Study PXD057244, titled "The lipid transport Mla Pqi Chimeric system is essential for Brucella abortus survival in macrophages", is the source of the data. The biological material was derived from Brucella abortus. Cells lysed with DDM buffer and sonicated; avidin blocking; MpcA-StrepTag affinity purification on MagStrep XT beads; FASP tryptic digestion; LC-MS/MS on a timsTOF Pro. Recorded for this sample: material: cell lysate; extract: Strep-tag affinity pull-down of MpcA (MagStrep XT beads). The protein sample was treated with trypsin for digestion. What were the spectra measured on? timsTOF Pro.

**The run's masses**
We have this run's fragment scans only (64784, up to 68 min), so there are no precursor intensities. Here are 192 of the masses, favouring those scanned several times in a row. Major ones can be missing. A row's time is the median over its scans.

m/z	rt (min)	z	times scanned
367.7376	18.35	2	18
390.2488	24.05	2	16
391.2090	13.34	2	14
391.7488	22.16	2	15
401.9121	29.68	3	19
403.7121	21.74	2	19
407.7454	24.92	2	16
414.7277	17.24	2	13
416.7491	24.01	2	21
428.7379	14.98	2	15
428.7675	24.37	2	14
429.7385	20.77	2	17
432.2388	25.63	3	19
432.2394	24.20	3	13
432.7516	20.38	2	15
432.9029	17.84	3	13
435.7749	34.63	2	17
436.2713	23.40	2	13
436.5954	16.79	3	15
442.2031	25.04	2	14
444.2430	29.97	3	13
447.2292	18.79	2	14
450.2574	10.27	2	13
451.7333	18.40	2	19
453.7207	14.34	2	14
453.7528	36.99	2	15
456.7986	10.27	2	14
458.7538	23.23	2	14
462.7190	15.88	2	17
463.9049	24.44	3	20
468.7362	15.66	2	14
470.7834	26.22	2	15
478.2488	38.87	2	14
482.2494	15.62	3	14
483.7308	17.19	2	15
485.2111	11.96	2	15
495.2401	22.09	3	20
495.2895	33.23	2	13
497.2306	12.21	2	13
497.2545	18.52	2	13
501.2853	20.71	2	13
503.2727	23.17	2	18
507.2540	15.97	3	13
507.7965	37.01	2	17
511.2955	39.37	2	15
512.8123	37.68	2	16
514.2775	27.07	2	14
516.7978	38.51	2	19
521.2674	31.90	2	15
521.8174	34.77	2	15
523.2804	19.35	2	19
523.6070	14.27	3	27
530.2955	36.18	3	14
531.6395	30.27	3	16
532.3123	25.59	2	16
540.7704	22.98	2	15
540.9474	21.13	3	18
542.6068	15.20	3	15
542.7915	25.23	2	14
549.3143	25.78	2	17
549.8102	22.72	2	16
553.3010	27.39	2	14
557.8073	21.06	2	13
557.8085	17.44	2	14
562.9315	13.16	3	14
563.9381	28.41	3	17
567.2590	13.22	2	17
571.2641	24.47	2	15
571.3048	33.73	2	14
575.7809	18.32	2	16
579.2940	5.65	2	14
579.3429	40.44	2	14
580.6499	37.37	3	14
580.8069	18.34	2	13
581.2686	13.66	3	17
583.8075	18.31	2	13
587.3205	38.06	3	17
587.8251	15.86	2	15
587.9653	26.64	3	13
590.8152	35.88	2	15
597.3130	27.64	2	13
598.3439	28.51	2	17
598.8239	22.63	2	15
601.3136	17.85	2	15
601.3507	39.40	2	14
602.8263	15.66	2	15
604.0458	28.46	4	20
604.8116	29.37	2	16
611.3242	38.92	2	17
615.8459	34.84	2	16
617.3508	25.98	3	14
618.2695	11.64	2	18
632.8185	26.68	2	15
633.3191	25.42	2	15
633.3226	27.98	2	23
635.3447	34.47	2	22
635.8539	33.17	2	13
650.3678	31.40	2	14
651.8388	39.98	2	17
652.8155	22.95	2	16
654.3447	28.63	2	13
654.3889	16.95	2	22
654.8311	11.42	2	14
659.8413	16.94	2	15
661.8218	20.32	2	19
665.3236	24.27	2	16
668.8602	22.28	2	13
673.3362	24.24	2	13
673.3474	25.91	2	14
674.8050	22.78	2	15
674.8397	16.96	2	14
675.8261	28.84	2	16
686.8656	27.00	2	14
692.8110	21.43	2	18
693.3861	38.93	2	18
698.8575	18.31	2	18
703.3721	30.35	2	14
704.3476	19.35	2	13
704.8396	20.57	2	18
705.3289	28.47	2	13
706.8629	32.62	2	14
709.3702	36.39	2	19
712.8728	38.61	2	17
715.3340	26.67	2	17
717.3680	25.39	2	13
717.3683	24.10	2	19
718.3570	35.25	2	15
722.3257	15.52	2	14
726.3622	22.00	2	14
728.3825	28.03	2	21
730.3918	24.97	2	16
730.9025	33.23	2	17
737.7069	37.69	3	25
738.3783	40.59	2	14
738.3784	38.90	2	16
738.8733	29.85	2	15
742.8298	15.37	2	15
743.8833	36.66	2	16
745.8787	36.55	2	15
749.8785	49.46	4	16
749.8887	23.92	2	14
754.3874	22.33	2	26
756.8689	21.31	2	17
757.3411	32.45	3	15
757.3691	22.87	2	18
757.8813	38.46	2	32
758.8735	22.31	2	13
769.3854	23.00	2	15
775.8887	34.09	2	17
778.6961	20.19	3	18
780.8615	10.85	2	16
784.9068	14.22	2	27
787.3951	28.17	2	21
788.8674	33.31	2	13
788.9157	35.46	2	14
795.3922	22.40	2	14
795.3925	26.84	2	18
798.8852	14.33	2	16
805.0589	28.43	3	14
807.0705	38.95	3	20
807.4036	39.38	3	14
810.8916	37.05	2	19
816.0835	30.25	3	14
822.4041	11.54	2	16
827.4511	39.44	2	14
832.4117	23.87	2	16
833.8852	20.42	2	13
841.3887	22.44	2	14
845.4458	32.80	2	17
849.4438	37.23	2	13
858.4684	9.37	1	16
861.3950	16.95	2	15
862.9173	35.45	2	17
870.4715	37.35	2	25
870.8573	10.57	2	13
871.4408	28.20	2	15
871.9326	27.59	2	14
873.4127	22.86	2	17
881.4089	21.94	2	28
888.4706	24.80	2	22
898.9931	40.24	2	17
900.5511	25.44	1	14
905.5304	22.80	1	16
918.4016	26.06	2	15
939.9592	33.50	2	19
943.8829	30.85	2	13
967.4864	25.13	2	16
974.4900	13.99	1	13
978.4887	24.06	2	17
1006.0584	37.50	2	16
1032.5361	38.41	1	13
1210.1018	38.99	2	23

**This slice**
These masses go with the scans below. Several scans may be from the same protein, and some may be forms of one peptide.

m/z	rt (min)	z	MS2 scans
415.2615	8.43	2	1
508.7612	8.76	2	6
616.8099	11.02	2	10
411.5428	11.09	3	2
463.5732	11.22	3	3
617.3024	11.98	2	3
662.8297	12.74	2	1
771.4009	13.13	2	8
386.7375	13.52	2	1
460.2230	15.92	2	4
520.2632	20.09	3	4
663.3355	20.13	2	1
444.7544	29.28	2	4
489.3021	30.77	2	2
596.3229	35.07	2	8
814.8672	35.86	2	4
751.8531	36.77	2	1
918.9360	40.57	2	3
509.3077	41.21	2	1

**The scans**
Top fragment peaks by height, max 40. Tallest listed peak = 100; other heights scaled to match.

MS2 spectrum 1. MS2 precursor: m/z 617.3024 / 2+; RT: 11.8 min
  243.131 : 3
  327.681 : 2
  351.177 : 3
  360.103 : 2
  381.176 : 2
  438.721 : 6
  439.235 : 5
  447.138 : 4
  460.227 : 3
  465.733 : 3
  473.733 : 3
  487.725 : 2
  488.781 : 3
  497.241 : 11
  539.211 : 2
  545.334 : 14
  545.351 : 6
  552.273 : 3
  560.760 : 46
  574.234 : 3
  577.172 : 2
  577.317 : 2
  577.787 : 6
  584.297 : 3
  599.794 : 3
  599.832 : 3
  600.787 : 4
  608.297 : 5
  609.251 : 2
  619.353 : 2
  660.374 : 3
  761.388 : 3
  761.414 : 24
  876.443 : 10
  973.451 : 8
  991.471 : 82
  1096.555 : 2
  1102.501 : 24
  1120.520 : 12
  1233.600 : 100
Best hit: IEN[Deamidated]DTDKELR
Certainty: secure, 99%
Protein: Uncharacterized protein (BruAb1_1196, Q57CV0)
Labelled peaks:
m/z 243.131: b2
m/z 360.103: int(EN[Deamidated]D)
m/z 438.721: y7++
m/z 447.138: int(N[Deamidated]DTD)
m/z 487.725: y8-NH3++
m/z 545.334: y4
m/z 560.760: y9++
m/z 574.234: b5
m/z 608.297: p-H2O++
m/z 660.374: y5
m/z 761.414: y6
m/z 876.443: y7
m/z 973.451: y8-H2O
m/z 991.471: y8
m/z 1102.501: y9-H2O
m/z 1120.520: y9
m/z 1233.600: p

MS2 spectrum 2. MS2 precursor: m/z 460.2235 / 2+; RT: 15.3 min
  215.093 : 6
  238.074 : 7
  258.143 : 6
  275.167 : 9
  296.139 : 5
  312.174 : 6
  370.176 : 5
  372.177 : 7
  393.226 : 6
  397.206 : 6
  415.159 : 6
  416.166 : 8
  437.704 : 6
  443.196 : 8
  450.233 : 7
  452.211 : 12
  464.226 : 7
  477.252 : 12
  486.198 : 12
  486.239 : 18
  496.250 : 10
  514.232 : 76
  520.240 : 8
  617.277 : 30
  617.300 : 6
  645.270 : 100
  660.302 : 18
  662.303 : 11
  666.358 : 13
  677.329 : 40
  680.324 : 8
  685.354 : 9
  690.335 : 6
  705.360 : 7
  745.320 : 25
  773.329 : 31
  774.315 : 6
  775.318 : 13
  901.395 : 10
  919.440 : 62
Best hit: unknown

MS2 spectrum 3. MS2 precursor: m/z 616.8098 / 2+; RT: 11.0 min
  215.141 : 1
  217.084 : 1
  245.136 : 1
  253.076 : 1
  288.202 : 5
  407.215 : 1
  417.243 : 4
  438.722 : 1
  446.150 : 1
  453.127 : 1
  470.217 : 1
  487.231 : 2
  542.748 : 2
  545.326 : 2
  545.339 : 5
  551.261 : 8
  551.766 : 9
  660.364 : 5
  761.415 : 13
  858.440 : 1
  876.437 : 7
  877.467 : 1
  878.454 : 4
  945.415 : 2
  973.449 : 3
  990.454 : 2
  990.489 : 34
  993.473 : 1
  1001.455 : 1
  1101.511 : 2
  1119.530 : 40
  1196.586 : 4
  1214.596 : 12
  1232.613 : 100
Compared with scan 1, this peptide measures about 0.99 Da lighter. The peaks in common include that scan's y4, y5, y6, y7 and y7++. Shifted by that mass: scan 1's y8 to 990.489, y9 to 1119.530.
Best hit: IENDTDKELR
Certainty: secure, 99%
Protein: Uncharacterized protein (BruAb1_1196, Q57CV0)
Labelled peaks:
m/z 215.141: a2
m/z 288.202: y2
m/z 417.243: y3
m/z 438.722: y7++
m/z 446.150: int(NDTD)
m/z 487.231: y8-NH3++
m/z 545.339: y4
m/z 551.261: y9-H2O++
m/z 551.766: y9-H2O++ isotope
m/z 660.364: y5
m/z 761.415: y6
m/z 858.440: y7-H2O
m/z 876.437: y7
m/z 945.415: b8
m/z 973.449: y8-NH3
m/z 990.489: y8
m/z 1101.511: y9-H2O
m/z 1119.530: y9
m/z 1232.613: p

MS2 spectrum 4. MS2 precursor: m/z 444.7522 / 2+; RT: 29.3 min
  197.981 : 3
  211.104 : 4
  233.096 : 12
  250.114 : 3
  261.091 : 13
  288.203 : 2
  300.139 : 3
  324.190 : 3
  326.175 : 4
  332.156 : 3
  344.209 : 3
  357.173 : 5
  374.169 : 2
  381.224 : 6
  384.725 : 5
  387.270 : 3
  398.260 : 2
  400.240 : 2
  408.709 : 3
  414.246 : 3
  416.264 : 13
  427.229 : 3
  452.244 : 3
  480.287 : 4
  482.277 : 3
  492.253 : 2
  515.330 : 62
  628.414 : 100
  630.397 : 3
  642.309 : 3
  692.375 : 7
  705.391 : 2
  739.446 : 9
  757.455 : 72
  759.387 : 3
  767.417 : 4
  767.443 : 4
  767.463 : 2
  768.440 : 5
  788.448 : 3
Best hit: MEIVQIR
Certainty: secure, 99%
Protein: Uncharacterized protein (BruAb1_1196, Q57CV0)
Labelled peaks:
m/z 233.096: a2
m/z 261.091: b2
m/z 288.203: y2
m/z 416.264: y3
m/z 515.330: y4
m/z 628.414: y5
m/z 739.446: y6-H2O
m/z 757.455: y6

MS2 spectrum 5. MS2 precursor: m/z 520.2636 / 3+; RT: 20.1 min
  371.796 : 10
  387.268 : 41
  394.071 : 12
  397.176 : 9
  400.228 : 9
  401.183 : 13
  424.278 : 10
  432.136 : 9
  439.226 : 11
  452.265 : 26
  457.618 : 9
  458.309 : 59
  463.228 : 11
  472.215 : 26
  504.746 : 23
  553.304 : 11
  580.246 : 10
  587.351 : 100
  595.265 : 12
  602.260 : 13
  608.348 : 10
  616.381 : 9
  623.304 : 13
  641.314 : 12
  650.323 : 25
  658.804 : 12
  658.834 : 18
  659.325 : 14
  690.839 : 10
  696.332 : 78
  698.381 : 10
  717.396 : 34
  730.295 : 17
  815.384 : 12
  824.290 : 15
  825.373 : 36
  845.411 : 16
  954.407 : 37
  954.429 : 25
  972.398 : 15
Best hit: EIAREDEEEAIVR
Certainty: probable, 90%
Protein: Pyridoxamine 5'-phosphate oxidase family protein (BruAb1_1369, Q57CD4)
Labelled peaks:
m/z 387.268: y3
m/z 452.265: b4-H2O
m/z 458.309: y4
m/z 472.215: y8-NH3++
m/z 587.351: y5
m/z 623.304: y10++
m/z 650.323: y11-NH3++
m/z 658.834: y11++
m/z 696.332: b6-H2O
m/z 698.381: y6-H2O
m/z 825.373: b7-H2O
m/z 954.407: b8-H2O

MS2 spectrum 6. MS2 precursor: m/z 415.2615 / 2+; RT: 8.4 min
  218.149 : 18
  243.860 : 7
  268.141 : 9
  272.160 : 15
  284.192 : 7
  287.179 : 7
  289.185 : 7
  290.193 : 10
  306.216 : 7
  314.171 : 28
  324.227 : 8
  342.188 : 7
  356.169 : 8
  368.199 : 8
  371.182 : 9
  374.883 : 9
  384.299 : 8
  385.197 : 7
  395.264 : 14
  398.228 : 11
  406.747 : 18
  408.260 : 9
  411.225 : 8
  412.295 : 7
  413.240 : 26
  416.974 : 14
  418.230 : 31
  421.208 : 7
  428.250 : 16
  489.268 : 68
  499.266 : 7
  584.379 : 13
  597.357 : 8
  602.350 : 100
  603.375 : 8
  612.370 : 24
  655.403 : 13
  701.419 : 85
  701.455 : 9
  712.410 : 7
Best hit: KVLAEAAK
Certainty: secure, 99%
Protein: Stringent starvation protein B (BruAb1_1399, Q57CA5)
Labelled peaks:
m/z 218.149: y2
m/z 272.160: y3-NH3
m/z 289.185: y3
m/z 314.171: int(LAE)
m/z 324.227: b3-NH3
m/z 384.299: a4
m/z 395.264: b4-NH3
m/z 406.747: p-NH3++
m/z 412.295: b4
m/z 413.240: int(VLAE)
m/z 418.230: y4
m/z 489.268: y5
m/z 584.379: a6
m/z 602.350: y6
m/z 612.370: b6
m/z 701.419: y7

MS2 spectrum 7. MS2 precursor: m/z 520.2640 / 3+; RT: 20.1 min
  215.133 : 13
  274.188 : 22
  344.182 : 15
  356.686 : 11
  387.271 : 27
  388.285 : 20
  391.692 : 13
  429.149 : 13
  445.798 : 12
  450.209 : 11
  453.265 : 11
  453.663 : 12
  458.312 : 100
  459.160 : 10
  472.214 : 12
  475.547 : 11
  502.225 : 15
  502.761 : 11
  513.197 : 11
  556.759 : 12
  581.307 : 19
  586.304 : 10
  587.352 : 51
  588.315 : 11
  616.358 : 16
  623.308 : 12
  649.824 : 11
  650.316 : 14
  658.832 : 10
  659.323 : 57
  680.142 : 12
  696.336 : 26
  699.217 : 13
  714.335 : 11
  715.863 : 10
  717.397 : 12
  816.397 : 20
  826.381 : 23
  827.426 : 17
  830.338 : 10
Same precursor as scan 5 and at about the same time. Shared peaks include that scan's y3, y4, y5, y10++ and y11++.
Best hit: EIAREDEEEAIVR
Certainty: secure, 99%
Protein: Pyridoxamine 5'-phosphate oxidase family protein (BruAb1_1369, Q57CD4)
Labelled peaks:
m/z 274.188: y2
m/z 387.271: y3
m/z 458.312: y4
m/z 472.214: y8-NH3++
m/z 581.307: b5-H2O
m/z 587.352: y5
m/z 623.308: y10++
m/z 649.824: y11-H2O++
m/z 650.316: y11-NH3++
m/z 658.832: y11++
m/z 696.336: b6-H2O
m/z 714.335: b6
m/z 827.426: y7-H2O

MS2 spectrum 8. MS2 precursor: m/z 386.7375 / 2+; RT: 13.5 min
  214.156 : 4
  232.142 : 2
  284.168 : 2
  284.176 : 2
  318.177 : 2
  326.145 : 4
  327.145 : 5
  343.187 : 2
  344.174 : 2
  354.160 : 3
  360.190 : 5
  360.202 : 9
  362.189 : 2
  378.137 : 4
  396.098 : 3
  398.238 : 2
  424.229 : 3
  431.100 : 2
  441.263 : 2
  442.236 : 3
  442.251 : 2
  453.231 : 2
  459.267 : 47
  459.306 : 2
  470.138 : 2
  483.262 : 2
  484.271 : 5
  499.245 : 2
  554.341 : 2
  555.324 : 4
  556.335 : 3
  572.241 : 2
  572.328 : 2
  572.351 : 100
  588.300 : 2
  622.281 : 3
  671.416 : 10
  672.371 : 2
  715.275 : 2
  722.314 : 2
Best hit: TVLVQGR
Certainty: secure, 99%
Protein: Pyridoxamine 5'-phosphate oxidase family protein (BruAb1_1369, Q57CD4)
Labelled peaks:
m/z 232.142: y2
m/z 360.202: y3
m/z 398.238: int(LVQG)
m/z 442.236: y4-NH3
m/z 459.267: y4
m/z 555.324: y5-NH3
m/z 572.351: y5
m/z 671.416: y6

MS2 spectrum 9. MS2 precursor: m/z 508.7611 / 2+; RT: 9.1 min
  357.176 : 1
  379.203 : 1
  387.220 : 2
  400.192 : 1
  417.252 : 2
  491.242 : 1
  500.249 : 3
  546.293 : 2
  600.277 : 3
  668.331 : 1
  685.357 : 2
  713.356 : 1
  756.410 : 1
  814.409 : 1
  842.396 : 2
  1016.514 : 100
Best hit: AGDRAELER
Certainty: secure, 99%
Protein: Uncharacterized protein (BruAb1_1196, Q57CV0)
Labelled peaks:
m/z 357.176: b7++
m/z 387.220: y6++
m/z 400.192: b4
m/z 417.252: y3
m/z 500.249: p-NH3++
m/z 546.293: y4
m/z 600.277: b6
m/z 713.356: b7
m/z 756.410: y6-NH3
m/z 814.409: a8
m/z 842.396: b8
m/z 1016.514: p

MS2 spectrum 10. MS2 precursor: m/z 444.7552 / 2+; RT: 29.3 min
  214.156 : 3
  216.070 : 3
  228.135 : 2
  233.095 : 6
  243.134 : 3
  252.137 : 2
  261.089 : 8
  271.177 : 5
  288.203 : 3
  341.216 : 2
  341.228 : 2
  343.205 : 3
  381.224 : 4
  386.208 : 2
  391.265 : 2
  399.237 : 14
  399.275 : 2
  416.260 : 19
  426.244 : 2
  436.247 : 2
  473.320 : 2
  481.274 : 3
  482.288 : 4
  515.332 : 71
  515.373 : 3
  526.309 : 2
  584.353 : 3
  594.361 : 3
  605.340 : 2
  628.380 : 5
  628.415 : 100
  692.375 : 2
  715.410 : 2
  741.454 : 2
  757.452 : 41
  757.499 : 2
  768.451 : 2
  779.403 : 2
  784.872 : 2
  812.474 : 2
The same precursor as scan 4 and at about the same time. Recurring here: scan 4's b2, y2, y3, y4, y5 and y6.
Best hit: MEIVQIR
Certainty: secure, 99%
Protein: Uncharacterized protein (BruAb1_1196, Q57CV0)
Labelled peaks:
m/z 228.135: int(VQ)
m/z 233.095: a2
m/z 243.134: int(EI)
m/z 261.089: b2
m/z 271.177: y2-NH3
m/z 288.203: y2
m/z 341.216: int(IVQ)
m/z 399.237: y3-NH3
m/z 416.260: y3
m/z 515.332: y4
m/z 628.415: y5
m/z 757.452: y6

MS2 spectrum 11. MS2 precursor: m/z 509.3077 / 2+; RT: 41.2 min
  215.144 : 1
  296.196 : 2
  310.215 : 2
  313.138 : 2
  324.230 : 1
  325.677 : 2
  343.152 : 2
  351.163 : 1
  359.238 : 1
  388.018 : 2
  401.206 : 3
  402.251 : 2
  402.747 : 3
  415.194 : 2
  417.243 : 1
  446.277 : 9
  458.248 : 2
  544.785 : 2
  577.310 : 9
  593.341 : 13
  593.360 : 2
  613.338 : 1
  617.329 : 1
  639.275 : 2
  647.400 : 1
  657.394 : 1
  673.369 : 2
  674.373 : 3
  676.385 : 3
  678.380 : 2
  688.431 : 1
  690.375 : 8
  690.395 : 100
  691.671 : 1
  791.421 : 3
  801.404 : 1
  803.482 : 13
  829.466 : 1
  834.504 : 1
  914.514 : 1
Best hit: LTIPFSAIR
Certainty: secure, 99%
Protein: Stringent starvation protein B (BruAb1_1399, Q57CA5)
Labelled peaks:
m/z 310.215: b3-H2O
m/z 359.238: y3
m/z 446.277: y4
m/z 593.341: y5
m/z 673.369: y6-NH3
m/z 690.395: y6
m/z 803.482: y7

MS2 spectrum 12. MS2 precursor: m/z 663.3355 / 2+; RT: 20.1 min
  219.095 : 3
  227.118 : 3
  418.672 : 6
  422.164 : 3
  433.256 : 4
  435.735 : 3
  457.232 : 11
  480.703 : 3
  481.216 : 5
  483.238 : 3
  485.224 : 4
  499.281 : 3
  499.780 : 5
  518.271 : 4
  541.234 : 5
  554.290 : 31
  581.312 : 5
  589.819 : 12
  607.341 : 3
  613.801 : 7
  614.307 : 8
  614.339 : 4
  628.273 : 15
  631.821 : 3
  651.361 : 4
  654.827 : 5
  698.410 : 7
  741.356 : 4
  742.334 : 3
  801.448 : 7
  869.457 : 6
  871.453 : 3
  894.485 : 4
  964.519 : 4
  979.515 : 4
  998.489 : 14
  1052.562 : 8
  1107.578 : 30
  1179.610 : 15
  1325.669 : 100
Best hit: VDIEKLSGHQAE
Certainty: secure, 99%
Protein: Pyridoxamine 5'-phosphate oxidase family protein (BruAb1_1369, Q57CD4)
Labelled peaks:
m/z 219.095: y2
m/z 457.232: b4
m/z 541.234: y5
m/z 554.290: b10++
m/z 589.819: b11++
m/z 613.801: y11++
m/z 614.307: y11++ isotope
m/z 628.273: y6
m/z 654.827: p-NH3++
m/z 698.410: b6
m/z 741.356: y7
m/z 869.457: y8
m/z 979.515: b9
m/z 998.489: y9
m/z 1107.578: b10
m/z 1325.669: p

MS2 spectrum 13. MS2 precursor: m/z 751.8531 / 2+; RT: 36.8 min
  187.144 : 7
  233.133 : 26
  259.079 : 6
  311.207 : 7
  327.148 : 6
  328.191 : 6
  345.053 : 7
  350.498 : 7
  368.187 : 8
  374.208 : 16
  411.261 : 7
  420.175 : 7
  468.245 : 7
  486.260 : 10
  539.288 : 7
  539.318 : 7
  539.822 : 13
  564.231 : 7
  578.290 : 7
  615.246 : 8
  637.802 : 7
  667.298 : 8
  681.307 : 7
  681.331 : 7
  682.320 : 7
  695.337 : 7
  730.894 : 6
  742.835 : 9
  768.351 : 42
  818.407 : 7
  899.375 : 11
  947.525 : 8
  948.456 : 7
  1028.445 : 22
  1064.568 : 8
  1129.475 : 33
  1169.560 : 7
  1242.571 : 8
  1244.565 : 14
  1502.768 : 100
Best hit: M[Oxidation]LITEMSDYDIR
Certainty: probable, 90%
Protein: Pyridoxamine 5'-phosphate oxidase family protein (BruAb1_1369, Q57CD4)
Labelled peaks:
m/z 233.133: a2
m/z 374.208: b3
m/z 411.261: b4-CH4SO
m/z 681.331: y5
m/z 742.835: p-H2O++
m/z 768.351: y6
m/z 899.375: y7
m/z 1028.445: y8
m/z 1129.475: y9
m/z 1242.571: y10

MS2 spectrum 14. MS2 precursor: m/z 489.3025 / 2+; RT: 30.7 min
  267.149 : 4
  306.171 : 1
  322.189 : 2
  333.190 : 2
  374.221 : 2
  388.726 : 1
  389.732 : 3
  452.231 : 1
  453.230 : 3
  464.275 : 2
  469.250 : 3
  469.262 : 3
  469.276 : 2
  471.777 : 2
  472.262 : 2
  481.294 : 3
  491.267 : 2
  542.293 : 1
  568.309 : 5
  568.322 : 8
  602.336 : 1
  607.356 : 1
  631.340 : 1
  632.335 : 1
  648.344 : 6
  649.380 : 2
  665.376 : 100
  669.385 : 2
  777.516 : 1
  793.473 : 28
Best hit: ALKPVFFR
Certainty: secure, 99%
Protein: Pyridoxamine 5'-phosphate oxidase family protein (BruAb1_1369, Q57CD4)
Labelled peaks:
m/z 322.189: y2
m/z 333.190: y5++
m/z 388.726: y6-NH3++
m/z 452.231: y3-NH3
m/z 469.250: y3
m/z 491.267: int(PVFF)
m/z 568.322: y4
m/z 648.344: y5-NH3
m/z 665.376: y5
m/z 793.473: y6

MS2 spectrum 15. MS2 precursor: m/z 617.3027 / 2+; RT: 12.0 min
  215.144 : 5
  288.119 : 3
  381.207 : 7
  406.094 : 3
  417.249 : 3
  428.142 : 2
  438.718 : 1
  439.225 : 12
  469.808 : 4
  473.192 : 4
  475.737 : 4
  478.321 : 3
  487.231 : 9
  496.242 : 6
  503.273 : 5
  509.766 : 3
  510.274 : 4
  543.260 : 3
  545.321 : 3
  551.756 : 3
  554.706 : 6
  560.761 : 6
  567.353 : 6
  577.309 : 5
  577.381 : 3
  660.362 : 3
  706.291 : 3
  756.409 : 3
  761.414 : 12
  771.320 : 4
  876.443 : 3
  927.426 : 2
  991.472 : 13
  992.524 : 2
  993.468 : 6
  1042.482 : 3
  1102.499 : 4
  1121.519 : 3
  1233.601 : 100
The same precursor as scan 1 and at about the same time. Recurring here: scan 1's y5, y6, y7, y7++, y8 and y9++.
Best hit: IEN[Deamidated]DTDKELR
Certainty: secure, 99%
Protein: Uncharacterized protein (BruAb1_1196, Q57CV0)
Labelled peaks:
m/z 381.207: y6++
m/z 417.249: y3
m/z 438.718: y7++
m/z 473.192: b4
m/z 487.231: y8-H2O++
m/z 496.242: y8++
m/z 551.756: y9-H2O++
m/z 560.761: y9++
m/z 660.362: y5
m/z 761.414: y6
m/z 876.443: y7
m/z 991.472: y8
m/z 1102.499: y9-H2O
m/z 1233.601: p

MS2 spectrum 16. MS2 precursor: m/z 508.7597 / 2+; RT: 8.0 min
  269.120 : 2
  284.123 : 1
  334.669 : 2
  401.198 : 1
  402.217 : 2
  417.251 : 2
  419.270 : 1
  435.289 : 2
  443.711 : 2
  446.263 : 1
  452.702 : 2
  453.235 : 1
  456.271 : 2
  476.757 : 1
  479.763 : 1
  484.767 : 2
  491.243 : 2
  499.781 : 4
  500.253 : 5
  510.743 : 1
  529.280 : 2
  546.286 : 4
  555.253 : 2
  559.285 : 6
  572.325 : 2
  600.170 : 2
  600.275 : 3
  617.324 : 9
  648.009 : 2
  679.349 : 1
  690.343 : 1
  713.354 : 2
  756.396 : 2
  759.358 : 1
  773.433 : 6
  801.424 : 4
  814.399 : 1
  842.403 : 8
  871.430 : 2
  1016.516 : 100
The same precursor as scan 9. The peaks in common include scan 9's b6, b7, b8, y3 and y4.
Best hit: AGDRAELER
Certainty: secure, 99%
Protein: Uncharacterized protein (BruAb1_1196, Q57CV0)
Labelled peaks:
m/z 417.251: y3
m/z 500.253: p-NH3++
m/z 546.286: y4
m/z 600.275: b6
m/z 617.324: y5
m/z 713.354: b7
m/z 756.396: y6-NH3
m/z 773.433: y6
m/z 842.403: b8
m/z 871.430: y7-NH3
m/z 1016.516: p

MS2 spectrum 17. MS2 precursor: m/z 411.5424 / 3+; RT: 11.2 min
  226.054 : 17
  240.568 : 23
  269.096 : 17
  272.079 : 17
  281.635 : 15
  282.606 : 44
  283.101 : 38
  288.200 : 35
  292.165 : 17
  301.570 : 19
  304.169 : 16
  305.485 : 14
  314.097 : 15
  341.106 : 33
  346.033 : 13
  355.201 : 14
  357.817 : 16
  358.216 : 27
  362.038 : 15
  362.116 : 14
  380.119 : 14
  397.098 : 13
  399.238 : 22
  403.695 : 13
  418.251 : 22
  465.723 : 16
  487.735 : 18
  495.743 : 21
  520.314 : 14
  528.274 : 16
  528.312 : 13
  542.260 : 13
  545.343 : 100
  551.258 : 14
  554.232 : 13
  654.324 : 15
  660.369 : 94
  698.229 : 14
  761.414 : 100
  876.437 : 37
Same neutral mass as scan 3, at another charge and at about the same time. The peaks in common include that scan's y2, y4, y5, y6 and y7.
Best hit: IENDTDKELR
Certainty: secure, 99%
Protein: Uncharacterized protein (BruAb1_1196, Q57CV0)
Labelled peaks:
m/z 288.200: y2
m/z 399.238: y3-H2O
m/z 495.743: y8++
m/z 528.312: y4-NH3
m/z 545.343: y4
m/z 551.258: y9-H2O++
m/z 660.369: y5
m/z 761.414: y6
m/z 876.437: y7

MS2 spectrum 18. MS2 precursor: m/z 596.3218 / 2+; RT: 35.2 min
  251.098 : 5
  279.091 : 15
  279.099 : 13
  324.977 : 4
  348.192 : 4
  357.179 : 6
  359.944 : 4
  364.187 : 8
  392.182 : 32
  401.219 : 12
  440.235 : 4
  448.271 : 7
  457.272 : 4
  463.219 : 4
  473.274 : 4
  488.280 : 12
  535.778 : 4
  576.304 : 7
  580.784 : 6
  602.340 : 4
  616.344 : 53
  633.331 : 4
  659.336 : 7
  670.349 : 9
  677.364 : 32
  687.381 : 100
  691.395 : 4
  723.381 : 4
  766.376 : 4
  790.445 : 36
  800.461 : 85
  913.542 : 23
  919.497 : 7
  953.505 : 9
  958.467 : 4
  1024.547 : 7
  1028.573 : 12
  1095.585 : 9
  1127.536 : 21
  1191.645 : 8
Best hit: YDILAQEALR
Certainty: secure, 99%
Protein: Stringent starvation protein B (BruAb1_1399, Q57CA5)
Labelled peaks:
m/z 251.098: a2
m/z 279.099: b2
m/z 364.187: a3
m/z 392.182: b3
m/z 448.271: y8-H2O++
m/z 457.272: y8++
m/z 488.280: y4
m/z 576.304: b5
m/z 616.344: y5
m/z 670.349: y6-NH3
m/z 687.381: y6
m/z 800.461: y7
m/z 913.542: y8
m/z 1028.573: y9
m/z 1191.645: p

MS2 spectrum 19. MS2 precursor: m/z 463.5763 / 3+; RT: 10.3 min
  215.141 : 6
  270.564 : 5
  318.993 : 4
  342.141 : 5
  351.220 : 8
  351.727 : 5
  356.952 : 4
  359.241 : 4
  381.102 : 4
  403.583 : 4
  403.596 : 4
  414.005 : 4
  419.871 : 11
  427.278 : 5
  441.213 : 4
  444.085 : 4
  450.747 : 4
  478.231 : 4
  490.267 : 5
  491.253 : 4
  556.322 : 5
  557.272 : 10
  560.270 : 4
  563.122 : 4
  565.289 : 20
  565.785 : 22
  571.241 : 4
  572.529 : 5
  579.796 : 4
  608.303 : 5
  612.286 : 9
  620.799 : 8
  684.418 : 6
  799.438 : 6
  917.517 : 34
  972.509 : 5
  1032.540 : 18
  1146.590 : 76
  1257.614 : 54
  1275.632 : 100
Relative to scan 3, the neutral mass is about 156.10 Da heavier. Moved by the same mass: scan 3's y6 to 917.517 (y7 here), y7 to 1032.540 (y8 here), y8 to 1146.590 (y9 here), y9 to 1275.632 (y10 here).
Best hit: IENDTDKELRR
Certainty: secure, 99%
Protein: Uncharacterized protein (BruAb1_1196, Q57CV0)
Labelled peaks:
m/z 215.141: a2
m/z 351.220: y5++
m/z 427.278: y3-NH3
m/z 450.747: y7-NH3++
m/z 556.322: y4-NH3
m/z 565.289: y9-NH3++
m/z 565.785: y9-NH3++ isotope
m/z 684.418: y5-NH3
m/z 799.438: y6-NH3
m/z 917.517: y7
m/z 1032.540: y8
m/z 1146.590: y9
m/z 1257.614: y10-H2O
m/z 1275.632: y10

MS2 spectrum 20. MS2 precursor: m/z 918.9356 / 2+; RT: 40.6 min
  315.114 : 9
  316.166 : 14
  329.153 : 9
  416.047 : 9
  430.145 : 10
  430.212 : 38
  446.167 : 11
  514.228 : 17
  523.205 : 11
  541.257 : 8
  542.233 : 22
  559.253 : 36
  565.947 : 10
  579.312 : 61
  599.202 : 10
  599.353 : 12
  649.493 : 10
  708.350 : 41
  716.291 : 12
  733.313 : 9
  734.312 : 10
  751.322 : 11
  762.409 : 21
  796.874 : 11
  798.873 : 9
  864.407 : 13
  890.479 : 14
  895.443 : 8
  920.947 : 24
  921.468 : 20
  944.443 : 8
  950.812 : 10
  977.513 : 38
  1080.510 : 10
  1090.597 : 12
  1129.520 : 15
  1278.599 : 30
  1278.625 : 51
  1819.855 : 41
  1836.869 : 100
Best hit: IMANEPTWWEPAYTK
Certainty: secure, 99%
Protein: Pyridoxamine 5'-phosphate oxidase family protein (BruAb1_1369, Q57CD4)
Labelled peaks:
m/z 316.166: b3
m/z 430.212: b4
m/z 446.167: int(MANE)
m/z 514.228: int(EPTW)
m/z 542.233: b5-NH3
m/z 559.253: b5
m/z 579.312: y5
m/z 708.350: y6
m/z 796.874: y13++
m/z 1080.510: y8
m/z 1129.520: b9
m/z 1278.625: y10
m/z 1836.869: p

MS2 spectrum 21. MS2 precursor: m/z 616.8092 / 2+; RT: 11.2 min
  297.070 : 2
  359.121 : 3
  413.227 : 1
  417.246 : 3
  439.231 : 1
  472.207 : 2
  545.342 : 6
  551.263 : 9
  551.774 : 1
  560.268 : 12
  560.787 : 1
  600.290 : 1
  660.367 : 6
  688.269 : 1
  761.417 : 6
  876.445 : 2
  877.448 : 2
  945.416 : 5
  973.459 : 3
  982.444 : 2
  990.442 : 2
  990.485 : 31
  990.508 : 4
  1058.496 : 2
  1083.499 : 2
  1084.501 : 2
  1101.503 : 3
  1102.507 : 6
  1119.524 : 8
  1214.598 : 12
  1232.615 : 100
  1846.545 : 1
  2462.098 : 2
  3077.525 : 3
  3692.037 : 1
The same precursor as scan 3 and at about the same time. Shared peaks include that scan's b8, y3, y4, y5, y6, y7, y8 and y9.
Best hit: IENDTDKELR
Certainty: secure, 99%
Protein: Uncharacterized protein (BruAb1_1196, Q57CV0)
Labelled peaks:
m/z 359.121: int(END)
m/z 417.246: y3
m/z 472.207: b4
m/z 545.342: y4
m/z 551.263: y9-H2O++
m/z 560.268: y9++
m/z 660.367: y5
m/z 688.269: b6
m/z 761.417: y6
m/z 876.445: y7
m/z 945.416: b8
m/z 973.459: y8-NH3
m/z 990.485: y8
m/z 1058.496: b9
m/z 1101.503: y9-H2O
m/z 1102.507: y9-NH3
m/z 1119.524: y9
m/z 1232.615: p

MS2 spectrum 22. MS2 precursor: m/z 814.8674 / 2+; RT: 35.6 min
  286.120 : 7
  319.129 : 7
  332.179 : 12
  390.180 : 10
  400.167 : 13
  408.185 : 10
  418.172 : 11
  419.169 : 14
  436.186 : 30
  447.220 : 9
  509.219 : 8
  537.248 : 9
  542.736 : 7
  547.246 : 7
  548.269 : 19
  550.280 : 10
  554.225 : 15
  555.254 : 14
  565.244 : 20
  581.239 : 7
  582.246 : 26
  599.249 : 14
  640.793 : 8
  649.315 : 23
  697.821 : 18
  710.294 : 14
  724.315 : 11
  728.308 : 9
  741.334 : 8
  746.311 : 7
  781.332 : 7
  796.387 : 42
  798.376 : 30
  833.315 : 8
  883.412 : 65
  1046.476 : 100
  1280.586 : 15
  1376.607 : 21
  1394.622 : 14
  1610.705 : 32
Best hit: FSGGSFYSFTTDGQK
Certainty: secure, 99%
Protein: Pyridoxamine 5'-phosphate oxidase family protein (BruAb1_1369, Q57CD4)
Labelled peaks:
m/z 390.180: y7-NH3++
m/z 408.185: a5
m/z 418.172: b5-H2O
m/z 436.186: b5
m/z 447.220: y4
m/z 548.269: y5
m/z 565.244: b6-H2O
m/z 640.793: y11++
m/z 649.315: y6
m/z 697.821: y13++
m/z 728.308: b7-H2O
m/z 741.334: y14++
m/z 746.311: b7
m/z 796.387: y7
m/z 883.412: y8
m/z 1046.476: y9
m/z 1280.586: y11
m/z 1376.607: y13-H2O
m/z 1394.622: y13

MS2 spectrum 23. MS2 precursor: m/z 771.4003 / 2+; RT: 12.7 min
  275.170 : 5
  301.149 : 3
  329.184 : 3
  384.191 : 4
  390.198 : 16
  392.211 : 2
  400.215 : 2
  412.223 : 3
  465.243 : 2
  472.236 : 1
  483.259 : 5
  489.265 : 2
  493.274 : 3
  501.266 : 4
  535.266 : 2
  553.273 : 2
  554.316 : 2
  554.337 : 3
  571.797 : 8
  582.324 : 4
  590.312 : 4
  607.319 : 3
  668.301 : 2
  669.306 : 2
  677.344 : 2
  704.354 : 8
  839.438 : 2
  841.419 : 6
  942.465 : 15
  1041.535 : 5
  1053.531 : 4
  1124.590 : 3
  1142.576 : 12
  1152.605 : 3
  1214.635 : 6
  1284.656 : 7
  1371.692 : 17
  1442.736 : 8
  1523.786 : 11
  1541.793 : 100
Best hit: no confident match
Part of the spectrum fits: VASAATVTHNTVNGAK [z=2] - y3 275.170, b4 329.184, b6 501.266, b11 1053.531, b12 1152.605

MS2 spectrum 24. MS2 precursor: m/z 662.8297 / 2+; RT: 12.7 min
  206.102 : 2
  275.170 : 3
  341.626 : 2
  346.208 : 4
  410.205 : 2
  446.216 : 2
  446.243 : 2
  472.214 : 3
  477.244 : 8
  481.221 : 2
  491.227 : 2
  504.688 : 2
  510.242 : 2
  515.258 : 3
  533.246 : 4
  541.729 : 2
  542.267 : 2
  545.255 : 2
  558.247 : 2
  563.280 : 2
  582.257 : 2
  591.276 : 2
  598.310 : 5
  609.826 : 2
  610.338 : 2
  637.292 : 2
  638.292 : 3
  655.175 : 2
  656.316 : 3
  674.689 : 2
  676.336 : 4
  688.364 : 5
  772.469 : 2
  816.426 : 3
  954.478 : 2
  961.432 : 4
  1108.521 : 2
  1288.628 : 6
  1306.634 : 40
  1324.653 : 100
Best hit: ELEHQLNDAGAK
Certainty: secure, 99%
Protein: Long-chain-fatty-acid--CoA ligase (fadD, Q57F69)
Labelled peaks:
m/z 275.170: y3
m/z 346.208: y4
m/z 477.244: y9++
m/z 481.221: b8-H2O++
m/z 491.227: b4-H2O
m/z 533.246: y10-NH3++
m/z 545.255: b10-H2O++
m/z 558.247: y6-NH3
m/z 598.310: y11++
m/z 637.292: b5
m/z 688.364: y7
m/z 816.426: y8
m/z 961.432: b8-H2O
m/z 1324.653: p

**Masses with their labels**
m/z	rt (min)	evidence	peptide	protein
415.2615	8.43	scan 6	KVLAEAAK	Stringent starvation protein B (Q57CA5)
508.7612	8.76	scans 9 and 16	AGDRAELER	Uncharacterized protein (Q57CV0)
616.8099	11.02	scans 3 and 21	IENDTDKELR	Uncharacterized protein (Q57CV0)
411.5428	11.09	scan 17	IENDTDKELR	Uncharacterized protein (Q57CV0)
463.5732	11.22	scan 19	IENDTDKELRR	Uncharacterized protein (Q57CV0)
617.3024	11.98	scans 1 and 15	IEN[Deamidated]DTDKELR	Uncharacterized protein (Q57CV0)
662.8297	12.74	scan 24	ELEHQLNDAGAK	fadD
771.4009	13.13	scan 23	unknown	-
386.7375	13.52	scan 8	TVLVQGR	Pyridoxamine 5'-phosphate oxidase family protein (Q57CD4)
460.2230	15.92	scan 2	unknown	-
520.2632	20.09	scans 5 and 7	EIAREDEEEAIVR	Pyridoxamine 5'-phosphate oxidase family protein (Q57CD4)
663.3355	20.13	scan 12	VDIEKLSGHQAE	Pyridoxamine 5'-phosphate oxidase family protein (Q57CD4)
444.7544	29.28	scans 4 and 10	MEIVQIR	Uncharacterized protein (Q57CV0)
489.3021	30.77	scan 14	ALKPVFFR	Pyridoxamine 5'-phosphate oxidase family protein (Q57CD4)
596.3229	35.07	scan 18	YDILAQEALR	Stringent starvation protein B (Q57CA5)
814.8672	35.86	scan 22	FSGGSFYSFTTDGQK	Pyridoxamine 5'-phosphate oxidase family protein (Q57CD4)
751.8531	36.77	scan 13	M[Oxidation]LITEMSDYDIR	Pyridoxamine 5'-phosphate oxidase family protein (Q57CD4)
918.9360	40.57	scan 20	IMANEPTWWEPAYTK	Pyridoxamine 5'-phosphate oxidase family protein (Q57CD4)
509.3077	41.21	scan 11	LTIPFSAIR	Stringent starvation protein B (Q57CA5)

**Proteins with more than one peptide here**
- Scans 1, 3, 4, 9, 10, 15, 16, 17, 19 and 21: 4 peptides of Uncharacterized protein (BruAb1_1196, Q57CV0). These scans cover residues 24-30, 56-66 and 104-112 of its 143 residues.
- Scans 5, 7, 8, 12, 13, 14, 20 and 22: 7 peptides of Pyridoxamine 5'-phosphate oxidase family protein (BruAb1_1369, Q57CD4). These scans cover residues 1-12, 40-54, 79-85, 88-115 and 125-144 of its 144 residues.
- Scans 6, 11 and 18: 3 peptides of Stringent starvation protein B (BruAb1_1399, Q57CA5). These scans cover residues 8-17, 22-29 and 94-102 of its 189 residues.